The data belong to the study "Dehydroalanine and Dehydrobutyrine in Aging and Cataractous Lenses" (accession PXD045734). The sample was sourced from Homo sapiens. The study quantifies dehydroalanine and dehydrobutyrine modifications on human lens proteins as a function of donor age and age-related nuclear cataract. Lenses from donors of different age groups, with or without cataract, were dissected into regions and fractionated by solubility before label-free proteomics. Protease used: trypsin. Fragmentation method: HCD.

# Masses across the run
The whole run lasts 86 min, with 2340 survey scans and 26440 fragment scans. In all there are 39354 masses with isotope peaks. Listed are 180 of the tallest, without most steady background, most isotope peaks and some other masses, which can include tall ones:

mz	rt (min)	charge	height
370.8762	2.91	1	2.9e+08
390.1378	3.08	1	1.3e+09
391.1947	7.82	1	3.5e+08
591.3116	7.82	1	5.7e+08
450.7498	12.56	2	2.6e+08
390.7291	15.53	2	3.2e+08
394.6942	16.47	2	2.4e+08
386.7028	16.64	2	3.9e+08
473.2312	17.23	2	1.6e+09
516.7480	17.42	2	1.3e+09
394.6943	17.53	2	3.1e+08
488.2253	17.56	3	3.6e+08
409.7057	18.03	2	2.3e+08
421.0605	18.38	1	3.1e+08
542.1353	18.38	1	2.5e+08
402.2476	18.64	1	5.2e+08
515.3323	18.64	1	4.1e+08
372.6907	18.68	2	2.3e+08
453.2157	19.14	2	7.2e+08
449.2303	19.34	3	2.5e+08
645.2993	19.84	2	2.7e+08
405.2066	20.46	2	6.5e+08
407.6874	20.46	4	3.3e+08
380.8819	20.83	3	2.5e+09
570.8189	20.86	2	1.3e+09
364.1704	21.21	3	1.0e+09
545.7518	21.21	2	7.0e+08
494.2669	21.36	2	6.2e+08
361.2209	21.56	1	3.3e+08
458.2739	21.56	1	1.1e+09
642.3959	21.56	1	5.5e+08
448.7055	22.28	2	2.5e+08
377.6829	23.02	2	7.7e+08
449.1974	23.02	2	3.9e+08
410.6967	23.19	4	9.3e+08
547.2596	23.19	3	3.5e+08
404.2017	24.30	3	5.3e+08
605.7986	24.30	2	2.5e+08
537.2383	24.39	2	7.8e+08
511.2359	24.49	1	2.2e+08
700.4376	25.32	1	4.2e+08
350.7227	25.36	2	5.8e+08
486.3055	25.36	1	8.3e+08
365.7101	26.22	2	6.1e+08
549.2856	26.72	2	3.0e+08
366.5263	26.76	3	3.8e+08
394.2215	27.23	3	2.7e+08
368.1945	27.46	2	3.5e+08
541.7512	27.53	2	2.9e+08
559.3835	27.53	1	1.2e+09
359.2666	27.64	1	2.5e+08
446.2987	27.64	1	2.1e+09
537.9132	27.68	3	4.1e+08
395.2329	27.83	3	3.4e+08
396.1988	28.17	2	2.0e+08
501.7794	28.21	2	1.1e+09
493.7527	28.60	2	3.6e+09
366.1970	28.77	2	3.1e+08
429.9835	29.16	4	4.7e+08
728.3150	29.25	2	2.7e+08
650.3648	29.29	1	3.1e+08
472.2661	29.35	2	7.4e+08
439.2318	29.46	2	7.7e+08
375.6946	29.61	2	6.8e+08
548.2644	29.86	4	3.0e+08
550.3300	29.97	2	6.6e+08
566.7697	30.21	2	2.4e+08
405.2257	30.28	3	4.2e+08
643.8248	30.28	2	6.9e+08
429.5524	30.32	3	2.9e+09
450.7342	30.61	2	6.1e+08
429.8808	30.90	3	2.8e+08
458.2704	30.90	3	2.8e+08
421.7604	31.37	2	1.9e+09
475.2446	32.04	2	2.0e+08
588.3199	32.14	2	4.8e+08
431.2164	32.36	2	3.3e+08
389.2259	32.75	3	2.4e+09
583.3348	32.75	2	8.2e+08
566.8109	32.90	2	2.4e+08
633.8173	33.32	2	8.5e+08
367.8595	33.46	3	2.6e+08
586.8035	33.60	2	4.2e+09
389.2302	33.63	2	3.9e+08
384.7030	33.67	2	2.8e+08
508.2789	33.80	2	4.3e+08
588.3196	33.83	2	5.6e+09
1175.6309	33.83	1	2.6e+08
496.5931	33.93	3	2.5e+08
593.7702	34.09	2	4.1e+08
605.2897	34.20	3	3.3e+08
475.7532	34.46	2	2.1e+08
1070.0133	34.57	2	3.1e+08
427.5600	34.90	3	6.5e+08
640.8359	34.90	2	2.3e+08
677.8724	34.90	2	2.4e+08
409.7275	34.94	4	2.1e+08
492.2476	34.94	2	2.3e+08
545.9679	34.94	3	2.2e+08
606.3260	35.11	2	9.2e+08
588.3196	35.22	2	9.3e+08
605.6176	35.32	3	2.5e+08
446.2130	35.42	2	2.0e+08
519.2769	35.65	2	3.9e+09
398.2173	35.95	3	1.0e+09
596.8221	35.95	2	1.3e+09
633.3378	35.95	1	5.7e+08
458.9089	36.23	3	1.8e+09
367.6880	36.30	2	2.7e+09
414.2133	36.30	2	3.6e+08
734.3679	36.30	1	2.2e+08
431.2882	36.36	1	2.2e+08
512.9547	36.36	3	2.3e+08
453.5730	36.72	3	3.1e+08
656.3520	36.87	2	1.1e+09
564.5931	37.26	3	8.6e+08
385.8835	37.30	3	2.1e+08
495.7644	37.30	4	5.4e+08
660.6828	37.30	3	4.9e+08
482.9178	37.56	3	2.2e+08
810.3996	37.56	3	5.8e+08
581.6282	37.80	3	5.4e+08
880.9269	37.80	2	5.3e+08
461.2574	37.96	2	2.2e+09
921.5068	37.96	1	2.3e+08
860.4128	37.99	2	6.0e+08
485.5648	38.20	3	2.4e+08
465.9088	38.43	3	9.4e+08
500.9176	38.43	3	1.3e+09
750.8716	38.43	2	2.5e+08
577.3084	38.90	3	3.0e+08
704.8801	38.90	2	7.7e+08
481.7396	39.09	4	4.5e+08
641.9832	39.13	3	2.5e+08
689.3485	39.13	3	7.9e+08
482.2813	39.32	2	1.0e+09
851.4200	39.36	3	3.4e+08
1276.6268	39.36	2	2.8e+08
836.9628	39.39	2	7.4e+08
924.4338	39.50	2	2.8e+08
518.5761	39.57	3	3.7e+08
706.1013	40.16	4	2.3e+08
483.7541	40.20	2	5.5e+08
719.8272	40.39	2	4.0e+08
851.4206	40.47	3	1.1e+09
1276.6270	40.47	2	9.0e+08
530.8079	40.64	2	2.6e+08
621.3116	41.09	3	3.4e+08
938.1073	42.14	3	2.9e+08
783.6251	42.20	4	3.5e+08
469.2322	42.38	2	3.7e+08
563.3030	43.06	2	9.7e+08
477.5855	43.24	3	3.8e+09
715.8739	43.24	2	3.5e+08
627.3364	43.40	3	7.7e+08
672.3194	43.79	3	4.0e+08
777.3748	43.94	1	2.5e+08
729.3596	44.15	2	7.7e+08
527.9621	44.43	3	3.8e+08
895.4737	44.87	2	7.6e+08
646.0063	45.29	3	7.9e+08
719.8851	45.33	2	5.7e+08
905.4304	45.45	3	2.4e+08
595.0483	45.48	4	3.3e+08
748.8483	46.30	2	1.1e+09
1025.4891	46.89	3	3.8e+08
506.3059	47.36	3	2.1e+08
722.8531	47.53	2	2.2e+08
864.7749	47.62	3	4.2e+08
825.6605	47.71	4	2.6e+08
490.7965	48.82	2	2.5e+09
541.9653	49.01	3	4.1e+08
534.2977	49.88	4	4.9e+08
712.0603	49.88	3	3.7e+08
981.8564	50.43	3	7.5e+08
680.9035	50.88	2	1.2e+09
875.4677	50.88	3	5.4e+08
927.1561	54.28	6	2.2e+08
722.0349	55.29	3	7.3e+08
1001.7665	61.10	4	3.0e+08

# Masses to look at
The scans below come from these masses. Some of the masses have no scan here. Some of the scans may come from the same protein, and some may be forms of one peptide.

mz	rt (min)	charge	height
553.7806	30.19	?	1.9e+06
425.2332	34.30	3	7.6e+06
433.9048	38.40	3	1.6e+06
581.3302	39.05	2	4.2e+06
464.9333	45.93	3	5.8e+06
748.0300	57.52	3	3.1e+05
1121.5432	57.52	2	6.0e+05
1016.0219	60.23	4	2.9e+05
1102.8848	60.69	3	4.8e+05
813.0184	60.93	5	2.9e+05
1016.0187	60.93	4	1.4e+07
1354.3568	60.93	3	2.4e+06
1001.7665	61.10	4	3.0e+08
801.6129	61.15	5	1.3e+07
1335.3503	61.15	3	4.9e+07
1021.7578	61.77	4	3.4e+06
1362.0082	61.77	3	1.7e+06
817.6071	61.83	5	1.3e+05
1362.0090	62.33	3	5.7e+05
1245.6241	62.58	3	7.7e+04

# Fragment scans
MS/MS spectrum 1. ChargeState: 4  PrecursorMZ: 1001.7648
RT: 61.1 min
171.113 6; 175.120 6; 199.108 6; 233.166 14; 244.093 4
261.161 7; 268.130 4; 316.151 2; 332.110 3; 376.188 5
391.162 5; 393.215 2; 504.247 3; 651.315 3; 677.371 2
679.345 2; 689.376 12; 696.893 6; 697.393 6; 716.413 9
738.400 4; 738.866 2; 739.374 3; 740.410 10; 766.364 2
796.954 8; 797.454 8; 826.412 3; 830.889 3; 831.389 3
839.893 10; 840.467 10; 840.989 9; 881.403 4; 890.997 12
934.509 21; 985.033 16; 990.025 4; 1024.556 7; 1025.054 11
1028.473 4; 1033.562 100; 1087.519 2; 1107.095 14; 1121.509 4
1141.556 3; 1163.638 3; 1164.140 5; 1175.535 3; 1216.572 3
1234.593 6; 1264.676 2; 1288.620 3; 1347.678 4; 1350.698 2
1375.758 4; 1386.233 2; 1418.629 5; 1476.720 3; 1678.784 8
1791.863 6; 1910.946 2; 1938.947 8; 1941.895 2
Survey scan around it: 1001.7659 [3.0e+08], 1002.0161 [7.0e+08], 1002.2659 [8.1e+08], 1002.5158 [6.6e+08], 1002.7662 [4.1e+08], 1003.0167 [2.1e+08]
Candidates, best first:
  LFDQFFGEHLLESDLFPTSTSLSPFYLRPPSFLR: 99%
Labelled peaks: 175.120 y(1)+ +R, 716.413 y(6)+, 696.893 y(11)++, 740.410 y(12)++ +S, 796.954 y(13)++ +L, 840.467 y(14)++ +S, 890.997 y(15)++ +T, 934.509 y(16)++ +S, 985.033 y(17)++ +T, 1033.562 y(18)++ +P, 689.376 y(18)+++, 1107.095 y(19)++ +F, 738.400 y(19)+++, 1163.638 y(20)++ +L, 1264.676 y(22)++ +SD, 261.161 b(2)+ +LF, 376.188 b(3)+ +D, 504.247 b(4)+ +Q, 651.315 b(5)+ +F, 1121.509 b(9)+, 1234.593 b(10)+ +L, 1347.678 b(11)+ +L, 1476.720 b(12)+ +E, 738.866 b(12)++, 1678.784 b(14)+ +SD, 839.893 b(14)++, 1791.863 b(15)+ +L, 1938.947 b(16)+ +F, 1375.758 y(11)-NH3+, 1024.556 y(18)-H2O++, 1025.054 y(18)-NH3++, 1216.572 b(10)-H2O+, 830.889 b(14)-H2O++, 233.166 a(2)+, 1910.946 a(16)+, 171.113 internal PT-CO, 199.108 internal PT, 244.093 internal DQ, 316.151 internal SDL, 332.110 internal ESD, 391.162 internal FDQ, 697.393 y(11)++ 13C, 739.374 b(12)++ 13C, 797.454 y(13)++ 13C, 831.389 b(14)-H2O++ 13C, 1164.140 y(20)++ 13C

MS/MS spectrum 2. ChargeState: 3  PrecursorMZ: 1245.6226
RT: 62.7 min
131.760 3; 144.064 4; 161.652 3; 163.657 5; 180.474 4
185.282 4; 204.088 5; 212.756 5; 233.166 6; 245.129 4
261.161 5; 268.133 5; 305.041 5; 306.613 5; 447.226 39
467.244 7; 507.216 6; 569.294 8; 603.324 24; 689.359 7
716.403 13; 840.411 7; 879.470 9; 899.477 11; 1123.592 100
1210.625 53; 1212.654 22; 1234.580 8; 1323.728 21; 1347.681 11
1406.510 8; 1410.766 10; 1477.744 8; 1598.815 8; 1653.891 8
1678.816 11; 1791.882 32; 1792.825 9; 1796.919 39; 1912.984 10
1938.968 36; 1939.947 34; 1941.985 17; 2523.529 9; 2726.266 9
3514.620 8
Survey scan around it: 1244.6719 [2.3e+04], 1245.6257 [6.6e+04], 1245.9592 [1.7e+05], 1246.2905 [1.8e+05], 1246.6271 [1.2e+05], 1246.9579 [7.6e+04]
Relative to scan 1, this peptide measures about 269.18 Da lighter. The peaks in common include that scan's b(2)+, b(10)+, b(11)+ and b(15)+. Moved by the same mass: that scan's y(6)+ to 447.226 (y(4)+ here).
Candidates, best first:
  LFDQFFGEHLLESDLFPTSTSLSPFYLRPPSF: 90%
Labelled peaks: 447.226 y(4)+, 603.324 y(5)+ +R, 716.403 y(6)+ +L, 879.470 y(7)+ +Y, 1123.592 y(9)+ +PF, 1210.625 y(10)+ +S, 1323.728 y(11)+ +L, 1410.766 y(12)+ +S, 1598.815 y(14)+ +ST, 1796.919 y(16)+ +PT, 261.161 b(2)+ +LF, 1234.580 b(10)+, 1347.681 b(11)+ +L, 1791.882 b(15)+, 233.166 a(2)+, 245.129 internal FP

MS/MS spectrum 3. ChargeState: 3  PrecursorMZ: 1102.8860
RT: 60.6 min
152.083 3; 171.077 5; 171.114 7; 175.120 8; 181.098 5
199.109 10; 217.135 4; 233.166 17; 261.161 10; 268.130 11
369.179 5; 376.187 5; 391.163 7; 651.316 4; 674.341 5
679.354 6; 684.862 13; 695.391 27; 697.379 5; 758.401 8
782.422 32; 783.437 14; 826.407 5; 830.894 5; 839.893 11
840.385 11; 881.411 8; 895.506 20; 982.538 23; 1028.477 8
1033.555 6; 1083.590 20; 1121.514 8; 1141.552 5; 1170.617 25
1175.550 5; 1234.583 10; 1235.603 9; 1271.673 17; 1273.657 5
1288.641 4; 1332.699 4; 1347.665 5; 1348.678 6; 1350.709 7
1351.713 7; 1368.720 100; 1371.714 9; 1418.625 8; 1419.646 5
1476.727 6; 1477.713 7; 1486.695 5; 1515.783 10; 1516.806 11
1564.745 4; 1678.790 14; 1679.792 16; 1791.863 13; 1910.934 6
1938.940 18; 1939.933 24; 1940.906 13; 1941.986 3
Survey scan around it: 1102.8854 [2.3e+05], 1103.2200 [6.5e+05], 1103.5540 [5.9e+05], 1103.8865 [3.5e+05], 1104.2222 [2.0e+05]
Against scan 2, the neutral mass is about 428.21 Da lighter. The peaks in common include scan 2's b(2)+, b(10)+, b(11)+ and b(15)+. Shifted by that mass: that scan's y(5)+ to 175.120 (y(1)+ here), y(9)+ to 695.391 (y(5)+ here), y(10)+ to 782.422 (y(6)+ here), y(11)+ to 895.506 (y(7)+ here), y(12)+ to 982.538 (y(8)+ here).
Candidates, best first:
  LFDQFFGEHLLESDLFPTSTSLSPFYLR: 99%
Labelled peaks: 175.120 y(1)+ +R, 695.391 y(5)+, 782.422 y(6)+ +S, 895.506 y(7)+ +L, 982.538 y(8)+ +S, 1083.590 y(9)+ +T, 1170.617 y(10)+ +S, 1271.673 y(11)+ +T, 1368.720 y(12)+ +P, 684.862 y(12)++, 1515.783 y(13)+ +F, 758.401 y(13)++, 261.161 b(2)+ +LF, 376.187 b(3)+ +D, 651.316 b(5)+ +QF, 1121.514 b(9)+, 1234.583 b(10)+ +L, 1347.665 b(11)+ +L, 674.341 b(11)++, 1476.727 b(12)+ +E, 1678.790 b(14)+ +SD, 839.893 b(14)++, 1791.863 b(15)+ +L, 1938.940 b(16)+ +F, 1350.709 y(12)-H2O+, 1351.713 y(12)-NH3+, 1941.986 y(17)-H2O+, 830.894 b(14)-H2O++, 233.166 a(2)+, 1910.934 a(16)+, 171.114 internal PT-CO, 181.098 internal PT-H2O, 199.109 internal PT, 391.163 internal FDQ, 1348.678 b(11)+ 13C, 1679.792 b(14)+ 13C, 1939.933 b(16)+ 13C

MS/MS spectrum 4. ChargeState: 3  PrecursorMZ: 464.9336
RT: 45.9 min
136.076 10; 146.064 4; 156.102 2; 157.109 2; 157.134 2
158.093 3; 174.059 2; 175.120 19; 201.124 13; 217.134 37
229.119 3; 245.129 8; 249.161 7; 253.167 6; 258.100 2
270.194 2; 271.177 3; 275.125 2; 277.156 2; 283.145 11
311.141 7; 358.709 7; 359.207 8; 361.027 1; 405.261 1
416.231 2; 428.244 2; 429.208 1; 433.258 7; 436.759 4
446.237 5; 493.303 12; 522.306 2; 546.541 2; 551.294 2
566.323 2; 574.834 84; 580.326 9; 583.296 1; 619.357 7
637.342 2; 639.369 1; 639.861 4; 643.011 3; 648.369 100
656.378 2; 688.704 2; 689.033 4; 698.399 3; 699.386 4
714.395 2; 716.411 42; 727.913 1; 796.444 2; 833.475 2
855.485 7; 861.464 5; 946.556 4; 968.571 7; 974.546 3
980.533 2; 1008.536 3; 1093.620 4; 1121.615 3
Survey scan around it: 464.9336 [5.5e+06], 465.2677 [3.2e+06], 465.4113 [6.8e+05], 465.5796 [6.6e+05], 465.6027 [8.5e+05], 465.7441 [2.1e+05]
Candidates, best first:
  PFYLRPPSFLR: 99%
Labelled peaks: 175.120 y(1)+ +R, 522.306 y(4)+ +SFL, 619.357 y(5)+ +P, 716.411 y(6)+ +P, 358.709 y(6)++, 436.759 y(7)++ +R, 493.303 y(8)++ +L, 574.834 y(9)++ +Y, 648.369 y(10)++ +F, 245.129 b(2)+ +PF, 157.109 y(1)-H2O+, 158.093 y(1)-NH3+, 270.194 y(2)-H2O+, 271.177 y(2)-NH3+, 698.399 y(6)-H2O+, 699.386 y(6)-NH3+, 855.485 y(7)-NH3+, 428.244 y(7)-NH3++, 968.571 y(8)-NH3+, 566.323 y(9)-NH3++, 639.369 y(10)-H2O++, 639.861 y(10)-NH3++, 217.134 a(2)+, 249.161 internal YL-CO, 277.156 internal YL, 283.145 internal FY-CO, 311.141 internal FY, 433.258 internal YLR, 580.326 internal FYLR, 136.076 imm(Y)

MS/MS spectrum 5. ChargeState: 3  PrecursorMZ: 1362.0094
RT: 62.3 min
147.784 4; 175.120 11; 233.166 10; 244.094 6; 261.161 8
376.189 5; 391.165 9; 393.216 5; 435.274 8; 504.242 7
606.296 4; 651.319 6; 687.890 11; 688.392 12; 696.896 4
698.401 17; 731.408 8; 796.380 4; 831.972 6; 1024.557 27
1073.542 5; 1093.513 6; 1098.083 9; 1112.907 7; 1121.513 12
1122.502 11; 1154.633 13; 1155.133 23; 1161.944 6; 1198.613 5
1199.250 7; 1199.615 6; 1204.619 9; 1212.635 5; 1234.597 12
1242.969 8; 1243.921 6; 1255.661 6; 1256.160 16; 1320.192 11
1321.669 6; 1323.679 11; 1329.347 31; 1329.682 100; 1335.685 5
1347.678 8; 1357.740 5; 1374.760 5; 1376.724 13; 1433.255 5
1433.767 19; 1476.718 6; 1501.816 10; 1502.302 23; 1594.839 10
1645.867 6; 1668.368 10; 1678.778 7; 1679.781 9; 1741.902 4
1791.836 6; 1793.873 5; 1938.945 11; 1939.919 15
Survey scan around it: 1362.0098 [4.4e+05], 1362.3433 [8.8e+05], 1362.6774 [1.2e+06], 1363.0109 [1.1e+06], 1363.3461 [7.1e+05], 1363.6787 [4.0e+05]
Compared with scan 1, the neutral mass is about 79.98 Da heavier. Recurring here: that scan's b(5)+, b(9)+, b(10)+, b(11)+, b(12)+, b(14)+, b(16)+ and y(1)+. Moved by the same mass, divided by the ion's charge: that scan's y(6)+ to 796.380, y(18)++ to 1073.542.
Candidates, best first:
  LFDQFFGEHLLESDLFPTSTSLSPFYLRPPS(ph)FLR: 80%
  LFDQFFGEHLLESDLFPTSTSLS(ph)PFYLRPPSFLR: 10%
These differ only in where the modification sits.
Labelled peaks for the first candidate: 175.120 y(1)+ +R, 435.274 y(3)+ +FL, 796.380 y(6)+ +PPS(ph), 1073.542 y(18)++, 261.161 b(2)+ +LF, 376.189 b(3)+ +D, 504.242 b(4)+ +Q, 651.319 b(5)+ +F, 1121.513 b(9)+, 1234.597 b(10)+ +L, 1347.678 b(11)+ +L, 1476.718 b(12)+ +E, 1678.778 b(14)+ +SD, 1938.945 b(16)+ +LF, 1741.902 b(30)++, 698.401 y(6)-H3PO4+, 606.296 y(9)-NH3++, 1374.760 y(11)-H3PO4+, 687.890 y(11)-H3PO4++, 731.408 y(12)-H3PO4++, 1024.557 y(18)-H3PO4++, 1098.083 y(19)-H3PO4++, 1154.633 y(20)-H3PO4++, 1255.661 y(22)-H3PO4++, 1320.192 y(23)-H3PO4++, 1376.724 y(24)-H3PO4++, 1433.255 y(25)-H3PO4++, 1501.816 y(26)-H3PO4++, 1594.839 y(28)-H3PO4++, 1668.368 y(29)-H3PO4++, 1329.682 b(11)-H2O+, 233.166 a(2)+, 1093.513 a(9)+, 1329.347 precursor-H3PO4+++, 244.094 internal DQ, 391.165 internal FDQ, 688.392 y(11)-H3PO4++ 13C, 1155.133 y(20)-H3PO4++ 13C, 1256.160 y(22)-H3PO4++ 13C, 1679.781 b(14)+ 13C

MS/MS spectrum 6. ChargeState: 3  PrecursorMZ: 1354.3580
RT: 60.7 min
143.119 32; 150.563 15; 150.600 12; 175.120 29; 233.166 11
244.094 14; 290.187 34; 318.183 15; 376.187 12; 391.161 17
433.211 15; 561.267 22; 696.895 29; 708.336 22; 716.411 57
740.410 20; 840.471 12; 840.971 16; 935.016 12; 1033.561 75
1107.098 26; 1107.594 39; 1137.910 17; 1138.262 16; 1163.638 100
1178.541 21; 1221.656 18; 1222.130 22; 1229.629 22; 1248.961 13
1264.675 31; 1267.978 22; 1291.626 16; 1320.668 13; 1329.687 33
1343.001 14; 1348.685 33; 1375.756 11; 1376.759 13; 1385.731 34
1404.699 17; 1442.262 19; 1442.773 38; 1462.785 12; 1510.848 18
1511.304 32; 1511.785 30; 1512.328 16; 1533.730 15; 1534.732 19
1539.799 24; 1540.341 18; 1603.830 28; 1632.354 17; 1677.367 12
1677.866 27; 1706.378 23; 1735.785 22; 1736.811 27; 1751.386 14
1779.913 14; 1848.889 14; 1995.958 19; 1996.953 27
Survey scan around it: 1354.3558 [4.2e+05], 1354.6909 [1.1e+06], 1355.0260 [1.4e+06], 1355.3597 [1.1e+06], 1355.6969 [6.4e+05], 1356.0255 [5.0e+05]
Compared with scan 1, the neutral mass is about 57.02 Da heavier. Recurring here: that scan's y(6)+, y(11)++, y(12)++, y(14)++, y(18)++, y(19)++, y(20)++ and y(22)++. Moved by the same mass: scan 1's b(2)+ to 318.183, b(3)+ to 433.211, b(4)+ to 561.267, b(5)+ to 708.336, b(9)+ to 1178.541.
Candidates, best first:
  (cam)-LFDQFFGEHLLESDLFPTSTSLSPFYLRPPSFLR: 75%
Labelled peaks: 175.120 y(1)+ +R, 716.411 y(6)+, 696.895 y(11)++, 740.410 y(12)++ +S, 840.471 y(14)++ +SL, 1033.561 y(18)++, 1107.098 y(19)++ +F, 1163.638 y(20)++ +L, 1264.675 y(22)++ +SD, 1385.731 y(24)++ +LE, 1442.262 y(25)++ +L, 1603.830 y(28)++ +GEH, 1677.367 y(29)++ +F, 318.183 b(2)+ +(cam)-LF, 433.211 b(3)+ +D, 561.267 b(4)+ +Q, 708.336 b(5)+ +F, 1178.541 b(9)+, 1291.626 b(10)+ +L, 1404.699 b(11)+ +L, 1533.730 b(12)+ +E, 1735.785 b(14)+ +SD, 1848.889 b(15)+ +L, 1995.958 b(16)+ +F, 1375.756 y(11)-NH3+, 1462.785 y(12)-NH3+, 1320.668 y(23)-NH3++, 143.119 a(1)+, 290.187 a(2)+, 1348.685 precursor-NH3+++, 244.094 internal DQ, 376.187 internal DLF, 391.161 internal FDQ, 840.971 y(14)++ 13C, 1107.594 y(19)++ 13C, 1376.759 y(11)-NH3+ 13C, 1442.773 y(25)++ 13C, 1534.732 b(12)+ 13C, 1677.866 y(29)++ 13C, 1996.953 b(16)+ 13C

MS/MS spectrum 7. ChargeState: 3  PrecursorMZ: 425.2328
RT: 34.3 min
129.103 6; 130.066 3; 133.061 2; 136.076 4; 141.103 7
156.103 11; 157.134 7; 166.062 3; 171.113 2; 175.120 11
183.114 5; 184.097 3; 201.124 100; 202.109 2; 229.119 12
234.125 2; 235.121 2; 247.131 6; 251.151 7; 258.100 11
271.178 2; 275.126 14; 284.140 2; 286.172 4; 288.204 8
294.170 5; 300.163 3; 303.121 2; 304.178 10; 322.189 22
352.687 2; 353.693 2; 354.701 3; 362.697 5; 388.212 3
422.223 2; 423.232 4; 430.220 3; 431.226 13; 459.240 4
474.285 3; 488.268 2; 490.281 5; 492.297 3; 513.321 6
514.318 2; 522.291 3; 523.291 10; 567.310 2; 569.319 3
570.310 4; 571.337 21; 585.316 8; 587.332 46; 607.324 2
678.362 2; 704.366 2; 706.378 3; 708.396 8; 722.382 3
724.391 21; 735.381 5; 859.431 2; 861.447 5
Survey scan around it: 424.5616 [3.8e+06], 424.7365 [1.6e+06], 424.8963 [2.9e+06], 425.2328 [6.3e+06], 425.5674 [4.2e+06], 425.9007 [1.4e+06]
Candidates, best first:
  DIAIHHP(ox)WIR: 40%
  DIAIHHPW(ox)IR: 35%
These differ only in where the modification sits.
Labelled peaks for the first candidate: 175.120 y(1)+ +R, 288.204 y(2)+ +I, 474.285 y(3)+ +W, 587.332 y(4)+ +P(ox), 294.170 y(4)++, 724.391 y(5)+ +H, 362.697 y(5)++, 861.447 y(6)+ +H, 431.226 y(6)++, 523.291 y(8)++ +AI, 229.119 b(2)+ +DI, 271.178 y(2)-NH3+, 569.319 y(4)-H2O+, 570.310 y(4)-NH3+, 201.124 a(2)+, 247.131 internal HH-CO, 251.151 internal IH, 275.126 internal HH, 322.189 internal AIH, 388.212 internal IHH

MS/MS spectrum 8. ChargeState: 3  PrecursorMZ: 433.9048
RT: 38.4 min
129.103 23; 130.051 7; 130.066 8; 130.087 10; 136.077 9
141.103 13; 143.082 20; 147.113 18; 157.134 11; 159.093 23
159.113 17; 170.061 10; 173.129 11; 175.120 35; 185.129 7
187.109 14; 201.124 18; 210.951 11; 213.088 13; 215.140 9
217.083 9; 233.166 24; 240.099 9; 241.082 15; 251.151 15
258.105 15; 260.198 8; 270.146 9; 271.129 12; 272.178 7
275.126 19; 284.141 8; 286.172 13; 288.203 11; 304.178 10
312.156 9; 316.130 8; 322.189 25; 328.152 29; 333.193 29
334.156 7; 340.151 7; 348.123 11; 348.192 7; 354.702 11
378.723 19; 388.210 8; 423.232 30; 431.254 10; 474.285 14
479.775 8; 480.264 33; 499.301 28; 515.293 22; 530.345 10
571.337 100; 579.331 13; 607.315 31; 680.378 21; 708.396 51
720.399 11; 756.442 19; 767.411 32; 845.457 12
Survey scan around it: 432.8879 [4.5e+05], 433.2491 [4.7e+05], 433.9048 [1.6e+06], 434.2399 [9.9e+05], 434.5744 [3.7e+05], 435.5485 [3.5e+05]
Candidates, best first:
  (ac)-DIAIHHPWIR: 99%
Labelled peaks: 175.120 y(1)+ +R, 288.203 y(2)+ +I, 474.285 y(3)+ +W, 571.337 y(4)+ +P, 286.172 y(4)++, 708.396 y(5)+ +H, 354.702 y(5)++, 845.457 y(6)+ +H, 423.232 y(6)++, 479.775 y(7)++ +I, 515.293 y(8)++ +A, 271.129 b(2)+ +(ac)-DI, 130.051 a(1)+, 322.189 internal AIH, 388.210 internal IHH, 159.093 imm(W)

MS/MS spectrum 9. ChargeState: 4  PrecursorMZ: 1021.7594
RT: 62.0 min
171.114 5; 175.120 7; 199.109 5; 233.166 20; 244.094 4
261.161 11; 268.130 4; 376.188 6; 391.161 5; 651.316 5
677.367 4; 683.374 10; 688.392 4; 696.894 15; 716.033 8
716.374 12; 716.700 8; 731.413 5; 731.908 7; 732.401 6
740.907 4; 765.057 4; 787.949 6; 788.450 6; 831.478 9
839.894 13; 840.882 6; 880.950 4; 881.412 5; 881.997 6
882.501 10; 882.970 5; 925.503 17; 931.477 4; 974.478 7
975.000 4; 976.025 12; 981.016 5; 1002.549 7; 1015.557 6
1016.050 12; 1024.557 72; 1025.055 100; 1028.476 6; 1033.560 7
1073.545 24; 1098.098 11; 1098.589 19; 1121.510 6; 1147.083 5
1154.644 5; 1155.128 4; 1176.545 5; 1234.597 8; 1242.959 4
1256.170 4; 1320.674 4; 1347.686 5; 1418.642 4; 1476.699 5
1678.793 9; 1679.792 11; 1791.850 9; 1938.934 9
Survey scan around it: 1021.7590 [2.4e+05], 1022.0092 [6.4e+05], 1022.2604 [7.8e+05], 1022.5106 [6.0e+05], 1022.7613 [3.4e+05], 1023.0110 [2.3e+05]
Against scan 1, this peptide measures about 79.98 Da heavier. Shared peaks include scan 1's b(10)+, b(11)+, b(14)+, b(14)++, b(15)+, b(16)+, y(1)+ and y(11)++. Shifted by that mass, divided by the ion's charge: scan 1's y(18)++ to 1073.545, y(18)+++ to 716.033, y(19)++ to 1147.083, y(19)+++ to 765.057.
Candidates, best first:
  LFDQFFGEHLLESDLFPTSTSLS(ph)PFYLRPPSFLR: 98%
Labelled peaks: 175.120 y(1)+ +R, 696.894 y(11)++, 1073.545 y(18)++, 716.033 y(18)+++, 1147.083 y(19)++ +F, 765.057 y(19)+++, 261.161 b(2)+ +LF, 376.188 b(3)+ +D, 651.316 b(5)+ +QF, 1121.510 b(9)+, 1234.597 b(10)+ +L, 1347.686 b(11)+ +L, 1678.793 b(14)+ +ESD, 839.894 b(14)++, 1791.850 b(15)+ +L, 1938.934 b(16)+ +F, 731.413 y(12)-H3PO4++, 787.949 y(13)-H3PO4++, 881.997 y(15)-H3PO4++, 925.503 y(16)-H3PO4++, 976.025 y(17)-H3PO4++, 1024.557 y(18)-H3PO4++, 1098.098 y(19)-H3PO4++, 1154.644 y(20)-H3PO4++, 233.166 a(2)+, 171.114 internal PT-CO, 199.109 internal PT, 244.094 internal DQ, 391.161 internal FDQ, 716.374 y(18)+++ 13C, 788.450 y(13)-H3PO4++ 13C, 882.501 y(15)-H3PO4++ 13C, 1025.055 y(18)-H3PO4++ 13C, 1679.792 b(14)+ 13C

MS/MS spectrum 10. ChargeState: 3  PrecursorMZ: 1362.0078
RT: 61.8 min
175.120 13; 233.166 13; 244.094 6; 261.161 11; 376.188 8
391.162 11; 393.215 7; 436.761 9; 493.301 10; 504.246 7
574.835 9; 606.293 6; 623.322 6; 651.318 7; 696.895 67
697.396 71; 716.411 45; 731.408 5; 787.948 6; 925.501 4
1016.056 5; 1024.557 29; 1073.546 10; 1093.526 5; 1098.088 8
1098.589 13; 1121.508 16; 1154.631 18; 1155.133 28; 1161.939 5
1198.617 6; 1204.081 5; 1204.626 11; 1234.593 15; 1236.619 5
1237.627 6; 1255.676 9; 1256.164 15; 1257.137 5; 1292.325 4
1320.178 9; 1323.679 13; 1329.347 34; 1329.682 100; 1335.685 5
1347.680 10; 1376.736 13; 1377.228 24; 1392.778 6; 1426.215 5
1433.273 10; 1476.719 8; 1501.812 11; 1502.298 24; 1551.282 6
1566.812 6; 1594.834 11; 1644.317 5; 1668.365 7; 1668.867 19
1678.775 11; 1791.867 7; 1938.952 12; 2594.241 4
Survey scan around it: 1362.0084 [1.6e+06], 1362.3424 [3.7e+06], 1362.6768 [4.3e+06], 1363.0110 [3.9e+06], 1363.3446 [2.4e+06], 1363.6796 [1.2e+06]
Same neutral mass as scan 9, in a different charge state and at about the same time. Recurring here: that scan's b(10)+, b(11)+, b(14)+, b(15)+, b(16)+, y(1)+, y(11)++ and y(18)++.
Candidates, best first:
  LFDQFFGEHLLESDLFPTSTSLS(ph)PFYLRPPSFLR: 98%
Labelled peaks: 175.120 y(1)+ +R, 716.411 y(6)+, 436.761 y(7)++ +R, 493.301 y(8)++ +L, 574.835 y(9)++ +Y, 1392.778 y(11)+ +PF, 696.895 y(11)++, 1073.546 y(18)++, 261.161 b(2)+ +LF, 376.188 b(3)+ +D, 504.246 b(4)+ +Q, 651.318 b(5)+ +F, 1121.508 b(9)+, 1234.593 b(10)+ +L, 1347.680 b(11)+ +L, 1476.719 b(12)+ +E, 1678.775 b(14)+ +SD, 1791.867 b(15)+ +L, 1938.952 b(16)+ +F, 731.408 y(12)-H3PO4++, 787.948 y(13)-H3PO4++, 925.501 y(16)-H3PO4++, 1024.557 y(18)-H3PO4++, 1098.088 y(19)-H3PO4++, 1154.631 y(20)-H3PO4++, 1255.676 y(22)-H3PO4++, 1320.178 y(23)-H3PO4++, 1376.736 y(24)-H3PO4++, 1433.273 y(25)-H3PO4++, 1501.812 y(26)-H3PO4++, 1594.834 y(28)-H3PO4++, 1668.365 y(29)-H3PO4++, 1329.682 b(11)-H2O+, 2594.241 b(23)-H3PO4+, 233.166 a(2)+, 623.322 a(5)+, 1329.347 precursor-H3PO4+++, 244.094 internal DQ, 391.162 internal FDQ, 697.396 y(11)++ 13C, 1098.589 y(19)-H3PO4++ 13C, 1155.133 y(20)-H3PO4++ 13C, 1377.228 y(24)-H3PO4++ 13C, 1668.867 y(29)-H3PO4++ 13C

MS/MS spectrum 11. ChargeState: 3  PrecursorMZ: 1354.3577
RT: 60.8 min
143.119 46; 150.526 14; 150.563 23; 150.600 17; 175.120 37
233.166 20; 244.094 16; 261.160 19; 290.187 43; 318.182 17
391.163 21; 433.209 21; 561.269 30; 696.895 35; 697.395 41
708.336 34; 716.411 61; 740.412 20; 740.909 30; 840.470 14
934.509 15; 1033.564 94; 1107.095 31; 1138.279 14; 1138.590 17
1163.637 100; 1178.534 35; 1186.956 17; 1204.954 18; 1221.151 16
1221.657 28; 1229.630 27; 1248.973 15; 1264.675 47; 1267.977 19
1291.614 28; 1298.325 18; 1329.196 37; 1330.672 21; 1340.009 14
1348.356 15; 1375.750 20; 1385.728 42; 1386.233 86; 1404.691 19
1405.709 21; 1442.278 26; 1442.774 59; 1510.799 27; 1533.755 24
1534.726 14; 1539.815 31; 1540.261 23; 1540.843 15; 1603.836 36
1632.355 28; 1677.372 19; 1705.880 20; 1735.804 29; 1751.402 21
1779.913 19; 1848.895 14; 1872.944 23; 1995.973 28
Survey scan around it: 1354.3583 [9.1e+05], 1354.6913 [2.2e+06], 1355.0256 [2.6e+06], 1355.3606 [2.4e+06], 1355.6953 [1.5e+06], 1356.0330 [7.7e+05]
Against scan 1, the neutral mass is about 57.02 Da heavier. Recurring here: scan 1's y(11)++, y(12)++, y(14)++, y(16)++, y(18)++, y(19)++, y(20)++ and y(22)++. Moved by the same mass: that scan's b(2)+ to 318.182, b(3)+ to 433.209, b(4)+ to 561.269, b(5)+ to 708.336, b(9)+ to 1178.534.
Candidates, best first:
  (cam)-LFDQFFGEHLLESDLFPTSTSLSPFYLRPPSFLR: 50%
  LFD(cam)QFFGEHLLESDLFPTSTSLSPFYLRPPSFLR: 15%
These differ only in where the modification sits.
Labelled peaks for the first candidate: 175.120 y(1)+ +R, 716.411 y(6)+, 696.895 y(11)++, 740.412 y(12)++ +S, 840.470 y(14)++ +SL, 934.509 y(16)++ +ST, 1033.564 y(18)++ +PT, 1107.095 y(19)++ +F, 1163.637 y(20)++ +L, 1221.151 y(21)++ +D, 1264.675 y(22)++ +S, 1329.196 y(23)++ +E, 1385.728 y(24)++ +L, 1442.278 y(25)++ +L, 1510.799 y(26)++ +H, 1603.836 y(28)++ +GE, 1677.372 y(29)++ +F, 318.182 b(2)+ +(cam)-LF, 433.209 b(3)+ +D, 561.269 b(4)+ +Q, 708.336 b(5)+ +F, 1178.534 b(9)+, 1291.614 b(10)+ +L, 1404.691 b(11)+ +L, 1533.755 b(12)+ +E, 1735.804 b(14)+ +SD, 1848.895 b(15)+ +L, 1995.973 b(16)+ +F, 1375.750 y(11)-NH3+, 143.119 a(1)+, 290.187 a(2)+, 1348.356 precursor-H2O+++, 233.166 internal LF-CO, 244.094 internal DQ, 261.160 internal LF, 391.163 internal FDQ, 697.395 y(11)++ 13C, 740.909 y(12)++ 13C, 1221.657 y(21)++ 13C, 1386.233 y(24)++ 13C, 1442.774 y(25)++ 13C

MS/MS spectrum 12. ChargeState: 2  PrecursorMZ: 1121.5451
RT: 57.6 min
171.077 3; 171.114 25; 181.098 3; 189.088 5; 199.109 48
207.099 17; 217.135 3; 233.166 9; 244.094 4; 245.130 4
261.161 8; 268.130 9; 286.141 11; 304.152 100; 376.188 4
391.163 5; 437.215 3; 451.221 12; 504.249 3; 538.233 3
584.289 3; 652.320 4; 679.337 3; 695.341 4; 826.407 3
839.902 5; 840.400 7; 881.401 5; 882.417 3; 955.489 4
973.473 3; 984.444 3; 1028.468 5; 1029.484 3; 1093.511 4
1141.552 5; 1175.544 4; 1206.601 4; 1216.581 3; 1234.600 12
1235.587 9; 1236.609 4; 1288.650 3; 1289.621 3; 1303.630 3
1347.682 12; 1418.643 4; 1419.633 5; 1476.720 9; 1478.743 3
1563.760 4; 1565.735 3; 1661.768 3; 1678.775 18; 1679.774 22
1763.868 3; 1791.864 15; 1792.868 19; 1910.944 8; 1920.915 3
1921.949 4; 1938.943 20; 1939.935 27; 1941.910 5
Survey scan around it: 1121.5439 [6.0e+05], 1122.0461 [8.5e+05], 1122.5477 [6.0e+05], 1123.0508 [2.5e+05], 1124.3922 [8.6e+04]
Relative to scan 3, this peptide measures about 1064.56 Da lighter. Recurring here: that scan's b(3)+, b(10)+, b(11)+, b(12)+, b(14)+, b(14)++, b(15)+ and b(16)+. Moved by the same mass: scan 3's y(12)+ to 304.152 (y(3)+ here), y(13)+ to 451.221 (y(4)+ here).
Candidates, best first:
  LFDQFFGEHLLESDLFPTS: 99%
Labelled peaks: 207.099 y(2)+ +TS, 304.152 y(3)+ +P, 451.221 y(4)+ +F, 679.337 y(6)+ +DL, 261.161 b(2)+ +LF, 376.188 b(3)+ +D, 504.249 b(4)+ +Q, 984.444 b(8)+, 1234.600 b(10)+ +HL, 1347.682 b(11)+ +L, 1476.720 b(12)+ +E, 1563.760 b(13)+ +S, 1678.775 b(14)+ +D, 839.902 b(14)++, 1791.864 b(15)+ +L, 1938.943 b(16)+ +F, 189.088 y(2)-H2O+, 286.141 y(3)-H2O+, 1216.581 b(10)-H2O+, 1661.768 b(14)-NH3+, 1920.915 b(16)-H2O+, 233.166 a(2)+, 1206.601 a(10)+, 1763.868 a(15)+, 1910.944 a(16)+, 171.114 internal PT-CO, 181.098 internal PT-H2O, 199.109 internal PT, 217.135 internal FP-CO, 244.094 internal DQ, 245.130 internal FP, 391.163 internal FDQ, 437.215 internal GEHL, 538.233 internal FDQF, 840.400 b(14)++ 13C, 1679.774 b(14)+ 13C, 1792.868 b(15)+ 13C, 1939.935 b(16)+ 13C

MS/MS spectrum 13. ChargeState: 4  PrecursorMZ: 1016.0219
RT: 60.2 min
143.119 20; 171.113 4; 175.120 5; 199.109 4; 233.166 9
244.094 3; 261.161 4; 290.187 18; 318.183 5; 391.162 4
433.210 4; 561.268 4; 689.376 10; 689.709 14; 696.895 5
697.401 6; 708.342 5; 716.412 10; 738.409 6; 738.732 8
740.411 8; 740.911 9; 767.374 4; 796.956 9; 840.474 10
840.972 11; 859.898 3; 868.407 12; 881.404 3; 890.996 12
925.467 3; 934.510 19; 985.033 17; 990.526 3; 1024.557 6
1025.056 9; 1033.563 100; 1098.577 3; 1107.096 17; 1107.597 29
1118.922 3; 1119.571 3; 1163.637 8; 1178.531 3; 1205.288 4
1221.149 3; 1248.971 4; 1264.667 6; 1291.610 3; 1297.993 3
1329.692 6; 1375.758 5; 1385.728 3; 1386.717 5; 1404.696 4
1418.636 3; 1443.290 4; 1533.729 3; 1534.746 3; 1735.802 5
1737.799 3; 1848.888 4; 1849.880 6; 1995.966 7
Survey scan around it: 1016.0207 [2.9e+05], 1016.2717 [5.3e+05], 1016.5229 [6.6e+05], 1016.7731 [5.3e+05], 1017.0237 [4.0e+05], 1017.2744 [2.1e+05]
Compared with scan 1, the neutral mass is about 57.03 Da heavier. Recurring here: that scan's y(15)++, y(16)++, y(17)++, y(18)++, y(18)+++, y(19)++, y(20)++ and y(22)++. Shifted by that mass: scan 1's b(2)+ to 318.183, b(3)+ to 433.210, b(4)+ to 561.268, b(5)+ to 708.342, b(9)+ to 1178.531.
Candidates, best first:
  (cam)-LFDQFFGEHLLESDLFPTSTSLSPFYLRPPSFLR: 85%
Labelled peaks: 175.120 y(1)+ +R, 716.412 y(6)+, 696.895 y(11)++, 740.411 y(12)++ +S, 796.956 y(13)++ +L, 840.474 y(14)++ +S, 890.996 y(15)++ +T, 934.510 y(16)++ +S, 985.033 y(17)++ +T, 1033.563 y(18)++ +P, 689.376 y(18)+++, 1107.096 y(19)++ +F, 1163.637 y(20)++ +L, 1221.149 y(21)++ +D, 1264.667 y(22)++ +S, 1385.728 y(24)++ +LE, 171.113 b(1)+ +(cam)-L, 318.183 b(2)+ +F, 433.210 b(3)+ +D, 561.268 b(4)+ +Q, 708.342 b(5)+ +F, 1178.531 b(9)+, 1291.610 b(10)+ +L, 1404.696 b(11)+ +L, 1533.729 b(12)+ +E, 767.374 b(12)++, 1735.802 b(14)+ +SD, 868.407 b(14)++, 1848.888 b(15)+ +L, 1995.966 b(16)+ +F, 1375.758 y(11)-NH3+, 1024.557 y(18)-H2O++, 1025.056 y(18)-NH3++, 1098.577 y(19)-NH3++, 859.898 b(14)-NH3++, 143.119 a(1)+, 290.187 a(2)+, 199.109 internal PT, 233.166 internal LF-CO, 244.094 internal DQ, 261.161 internal LF, 391.162 internal FDQ, 689.709 y(18)+++ 13C, 697.401 y(11)++ 13C, 740.911 y(12)++ 13C, 840.972 y(14)++ 13C, 1107.597 y(19)++ 13C, 1849.880 b(15)+ 13C

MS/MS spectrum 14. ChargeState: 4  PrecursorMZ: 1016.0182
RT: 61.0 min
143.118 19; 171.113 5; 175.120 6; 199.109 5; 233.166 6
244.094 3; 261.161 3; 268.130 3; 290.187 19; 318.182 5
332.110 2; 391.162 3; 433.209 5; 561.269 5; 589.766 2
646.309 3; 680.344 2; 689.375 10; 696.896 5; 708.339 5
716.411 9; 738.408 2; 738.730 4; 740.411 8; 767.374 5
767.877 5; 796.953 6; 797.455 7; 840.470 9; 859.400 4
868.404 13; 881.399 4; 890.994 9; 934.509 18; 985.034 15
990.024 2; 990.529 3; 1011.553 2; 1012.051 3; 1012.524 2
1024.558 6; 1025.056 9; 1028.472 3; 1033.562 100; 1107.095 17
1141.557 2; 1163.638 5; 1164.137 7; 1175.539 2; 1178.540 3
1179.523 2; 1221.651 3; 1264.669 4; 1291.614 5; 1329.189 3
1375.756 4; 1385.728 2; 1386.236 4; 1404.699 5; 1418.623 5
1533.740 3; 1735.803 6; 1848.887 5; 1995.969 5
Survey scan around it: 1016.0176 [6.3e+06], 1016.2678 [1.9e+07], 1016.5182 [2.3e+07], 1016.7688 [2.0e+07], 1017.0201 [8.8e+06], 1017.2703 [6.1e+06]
Same precursor as scan 13. The peaks in common include that scan's y(16)++, y(17)++, y(18)++, y(18)+++, y(19)++, y(20)++, y(22)++ and y(24)++.
Candidates, best first:
  (cam)-LFDQFFGEHLLESDLFPTSTSLSPFYLRPPSFLR: 85%
Labelled peaks: 175.120 y(1)+ +R, 716.411 y(6)+, 696.896 y(11)++, 740.411 y(12)++ +S, 796.953 y(13)++ +L, 840.470 y(14)++ +S, 890.994 y(15)++ +T, 934.509 y(16)++ +S, 985.034 y(17)++ +T, 1033.562 y(18)++ +P, 689.375 y(18)+++, 1107.095 y(19)++ +F, 1163.638 y(20)++ +L, 1264.669 y(22)++ +SD, 1329.189 y(23)++ +E, 1385.728 y(24)++ +L, 171.113 b(1)+ +(cam)-L, 318.182 b(2)+ +F, 433.209 b(3)+ +D, 561.269 b(4)+ +Q, 708.339 b(5)+ +F, 1178.540 b(9)+, 589.766 b(9)++, 1291.614 b(10)+ +L, 646.309 b(10)++, 1404.699 b(11)+ +L, 1533.740 b(12)+ +E, 767.374 b(12)++, 1735.803 b(14)+ +SD, 868.404 b(14)++, 1848.887 b(15)+ +L, 1995.969 b(16)+ +F, 1375.756 y(11)-NH3+, 1024.558 y(18)-H2O++, 1025.056 y(18)-NH3++, 859.400 b(14)-H2O++, 143.118 a(1)+, 290.187 a(2)+, 680.344 a(5)+, 199.109 internal PT, 233.166 internal LF-CO, 244.094 internal DQ, 261.161 internal LF, 332.110 internal ESD, 391.162 internal FDQ, 767.877 b(12)++ 13C, 797.455 y(13)++ 13C, 1164.137 y(20)++ 13C, 1386.236 y(24)++ 13C

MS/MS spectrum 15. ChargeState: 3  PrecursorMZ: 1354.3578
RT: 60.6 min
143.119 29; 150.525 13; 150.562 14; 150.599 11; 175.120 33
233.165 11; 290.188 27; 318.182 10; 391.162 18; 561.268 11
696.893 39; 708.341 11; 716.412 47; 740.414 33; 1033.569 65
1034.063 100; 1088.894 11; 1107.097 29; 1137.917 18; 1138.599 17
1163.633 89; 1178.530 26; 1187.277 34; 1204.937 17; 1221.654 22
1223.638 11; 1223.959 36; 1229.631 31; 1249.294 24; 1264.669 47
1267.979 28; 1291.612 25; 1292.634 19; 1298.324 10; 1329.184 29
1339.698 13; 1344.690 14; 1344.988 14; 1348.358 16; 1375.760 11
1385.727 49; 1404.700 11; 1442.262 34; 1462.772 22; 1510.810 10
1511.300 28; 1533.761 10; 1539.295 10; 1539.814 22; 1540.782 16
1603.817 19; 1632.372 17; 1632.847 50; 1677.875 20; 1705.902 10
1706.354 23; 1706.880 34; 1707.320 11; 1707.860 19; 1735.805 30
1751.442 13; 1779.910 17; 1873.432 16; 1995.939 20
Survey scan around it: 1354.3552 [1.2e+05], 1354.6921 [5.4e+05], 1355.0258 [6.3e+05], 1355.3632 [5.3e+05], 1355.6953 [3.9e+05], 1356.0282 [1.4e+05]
Candidates, best first:
  (cam)-LFDQFFGEHLLESDLFPTSTSLSPFYLRPPSFLR: 40%
Labelled peaks: 175.120 y(1)+ +R, 716.412 y(6)+, 696.893 y(11)++, 740.414 y(12)++ +S, 1033.569 y(18)++, 1107.097 y(19)++ +F, 1163.633 y(20)++ +L, 1264.669 y(22)++ +SD, 1329.184 y(23)++ +E, 1385.727 y(24)++ +L, 1442.262 y(25)++ +L, 1510.810 y(26)++ +H, 1603.817 y(28)++ +GE, 318.182 b(2)+ +(cam)-LF, 561.268 b(4)+ +DQ, 708.341 b(5)+ +F, 1178.530 b(9)+, 1291.612 b(10)+ +L, 1404.700 b(11)+ +L, 1533.761 b(12)+ +E, 1735.805 b(14)+ +SD, 1995.939 b(16)+ +LF, 1375.760 y(11)-NH3+, 1462.772 y(12)-NH3+, 143.119 a(1)+, 290.188 a(2)+, 1348.358 precursor-H2O+++, 391.162 internal FDQ, 1034.063 y(18)++ 13C, 1511.300 y(26)++ 13C

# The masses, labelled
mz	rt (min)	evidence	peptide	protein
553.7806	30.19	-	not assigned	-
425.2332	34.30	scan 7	DIAIHHP(ox)WIR (only a guess)	CRYAB, if the peptide is right
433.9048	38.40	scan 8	(ac)-DIAIHHPWIR	CRYAB
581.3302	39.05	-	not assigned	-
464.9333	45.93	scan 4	PFYLRPPSFLR	CRYAB
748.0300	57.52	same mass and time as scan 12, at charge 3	LFDQFFGEHLLESDLFPTS	CRYAB
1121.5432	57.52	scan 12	LFDQFFGEHLLESDLFPTS	CRYAB
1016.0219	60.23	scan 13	(cam)-LFDQFFGEHLLESDLFPTSTSLSPFYLRPPSFLR	CRYAB
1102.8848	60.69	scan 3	LFDQFFGEHLLESDLFPTSTSLSPFYLR	CRYAB
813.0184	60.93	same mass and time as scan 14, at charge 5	(cam)-LFDQFFGEHLLESDLFPTSTSLSPFYLRPPSFLR	CRYAB
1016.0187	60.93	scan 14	(cam)-LFDQFFGEHLLESDLFPTSTSLSPFYLRPPSFLR	CRYAB
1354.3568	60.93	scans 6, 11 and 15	(cam)-LFDQFFGEHLLESDLFPTSTSLSPFYLRPPSFLR (uncertain)	CRYAB, if the peptide is right
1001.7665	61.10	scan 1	LFDQFFGEHLLESDLFPTSTSLSPFYLRPPSFLR	CRYAB
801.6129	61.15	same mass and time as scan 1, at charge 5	LFDQFFGEHLLESDLFPTSTSLSPFYLRPPSFLR	CRYAB
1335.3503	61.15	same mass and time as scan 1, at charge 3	LFDQFFGEHLLESDLFPTSTSLSPFYLRPPSFLR	CRYAB
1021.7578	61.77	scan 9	LFDQFFGEHLLESDLFPTSTSLS(ph)PFYLRPPSFLR	CRYAB
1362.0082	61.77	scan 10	LFDQFFGEHLLESDLFPTSTSLS(ph)PFYLRPPSFLR	CRYAB
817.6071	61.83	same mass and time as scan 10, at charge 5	LFDQFFGEHLLESDLFPTSTSLS(ph)PFYLRPPSFLR	CRYAB
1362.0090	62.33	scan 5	LFDQFFGEHLLESDLFPTSTSLSPFYLRPPS(ph)FLR (site uncertain)	CRYAB
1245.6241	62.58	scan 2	LFDQFFGEHLLESDLFPTSTSLSPFYLRPPSF	CRYAB

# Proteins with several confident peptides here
- Scans 1, 2, 3, 4, 5, 8, 9, 10, 12, 13 and 14: 6 peptides of Alpha-crystallin B chain (CRYAB, P02511). These scans cover residues 2-11 and 23-56 of its 175 residues. Scans 6, 7, 11 and 15 may belong here too.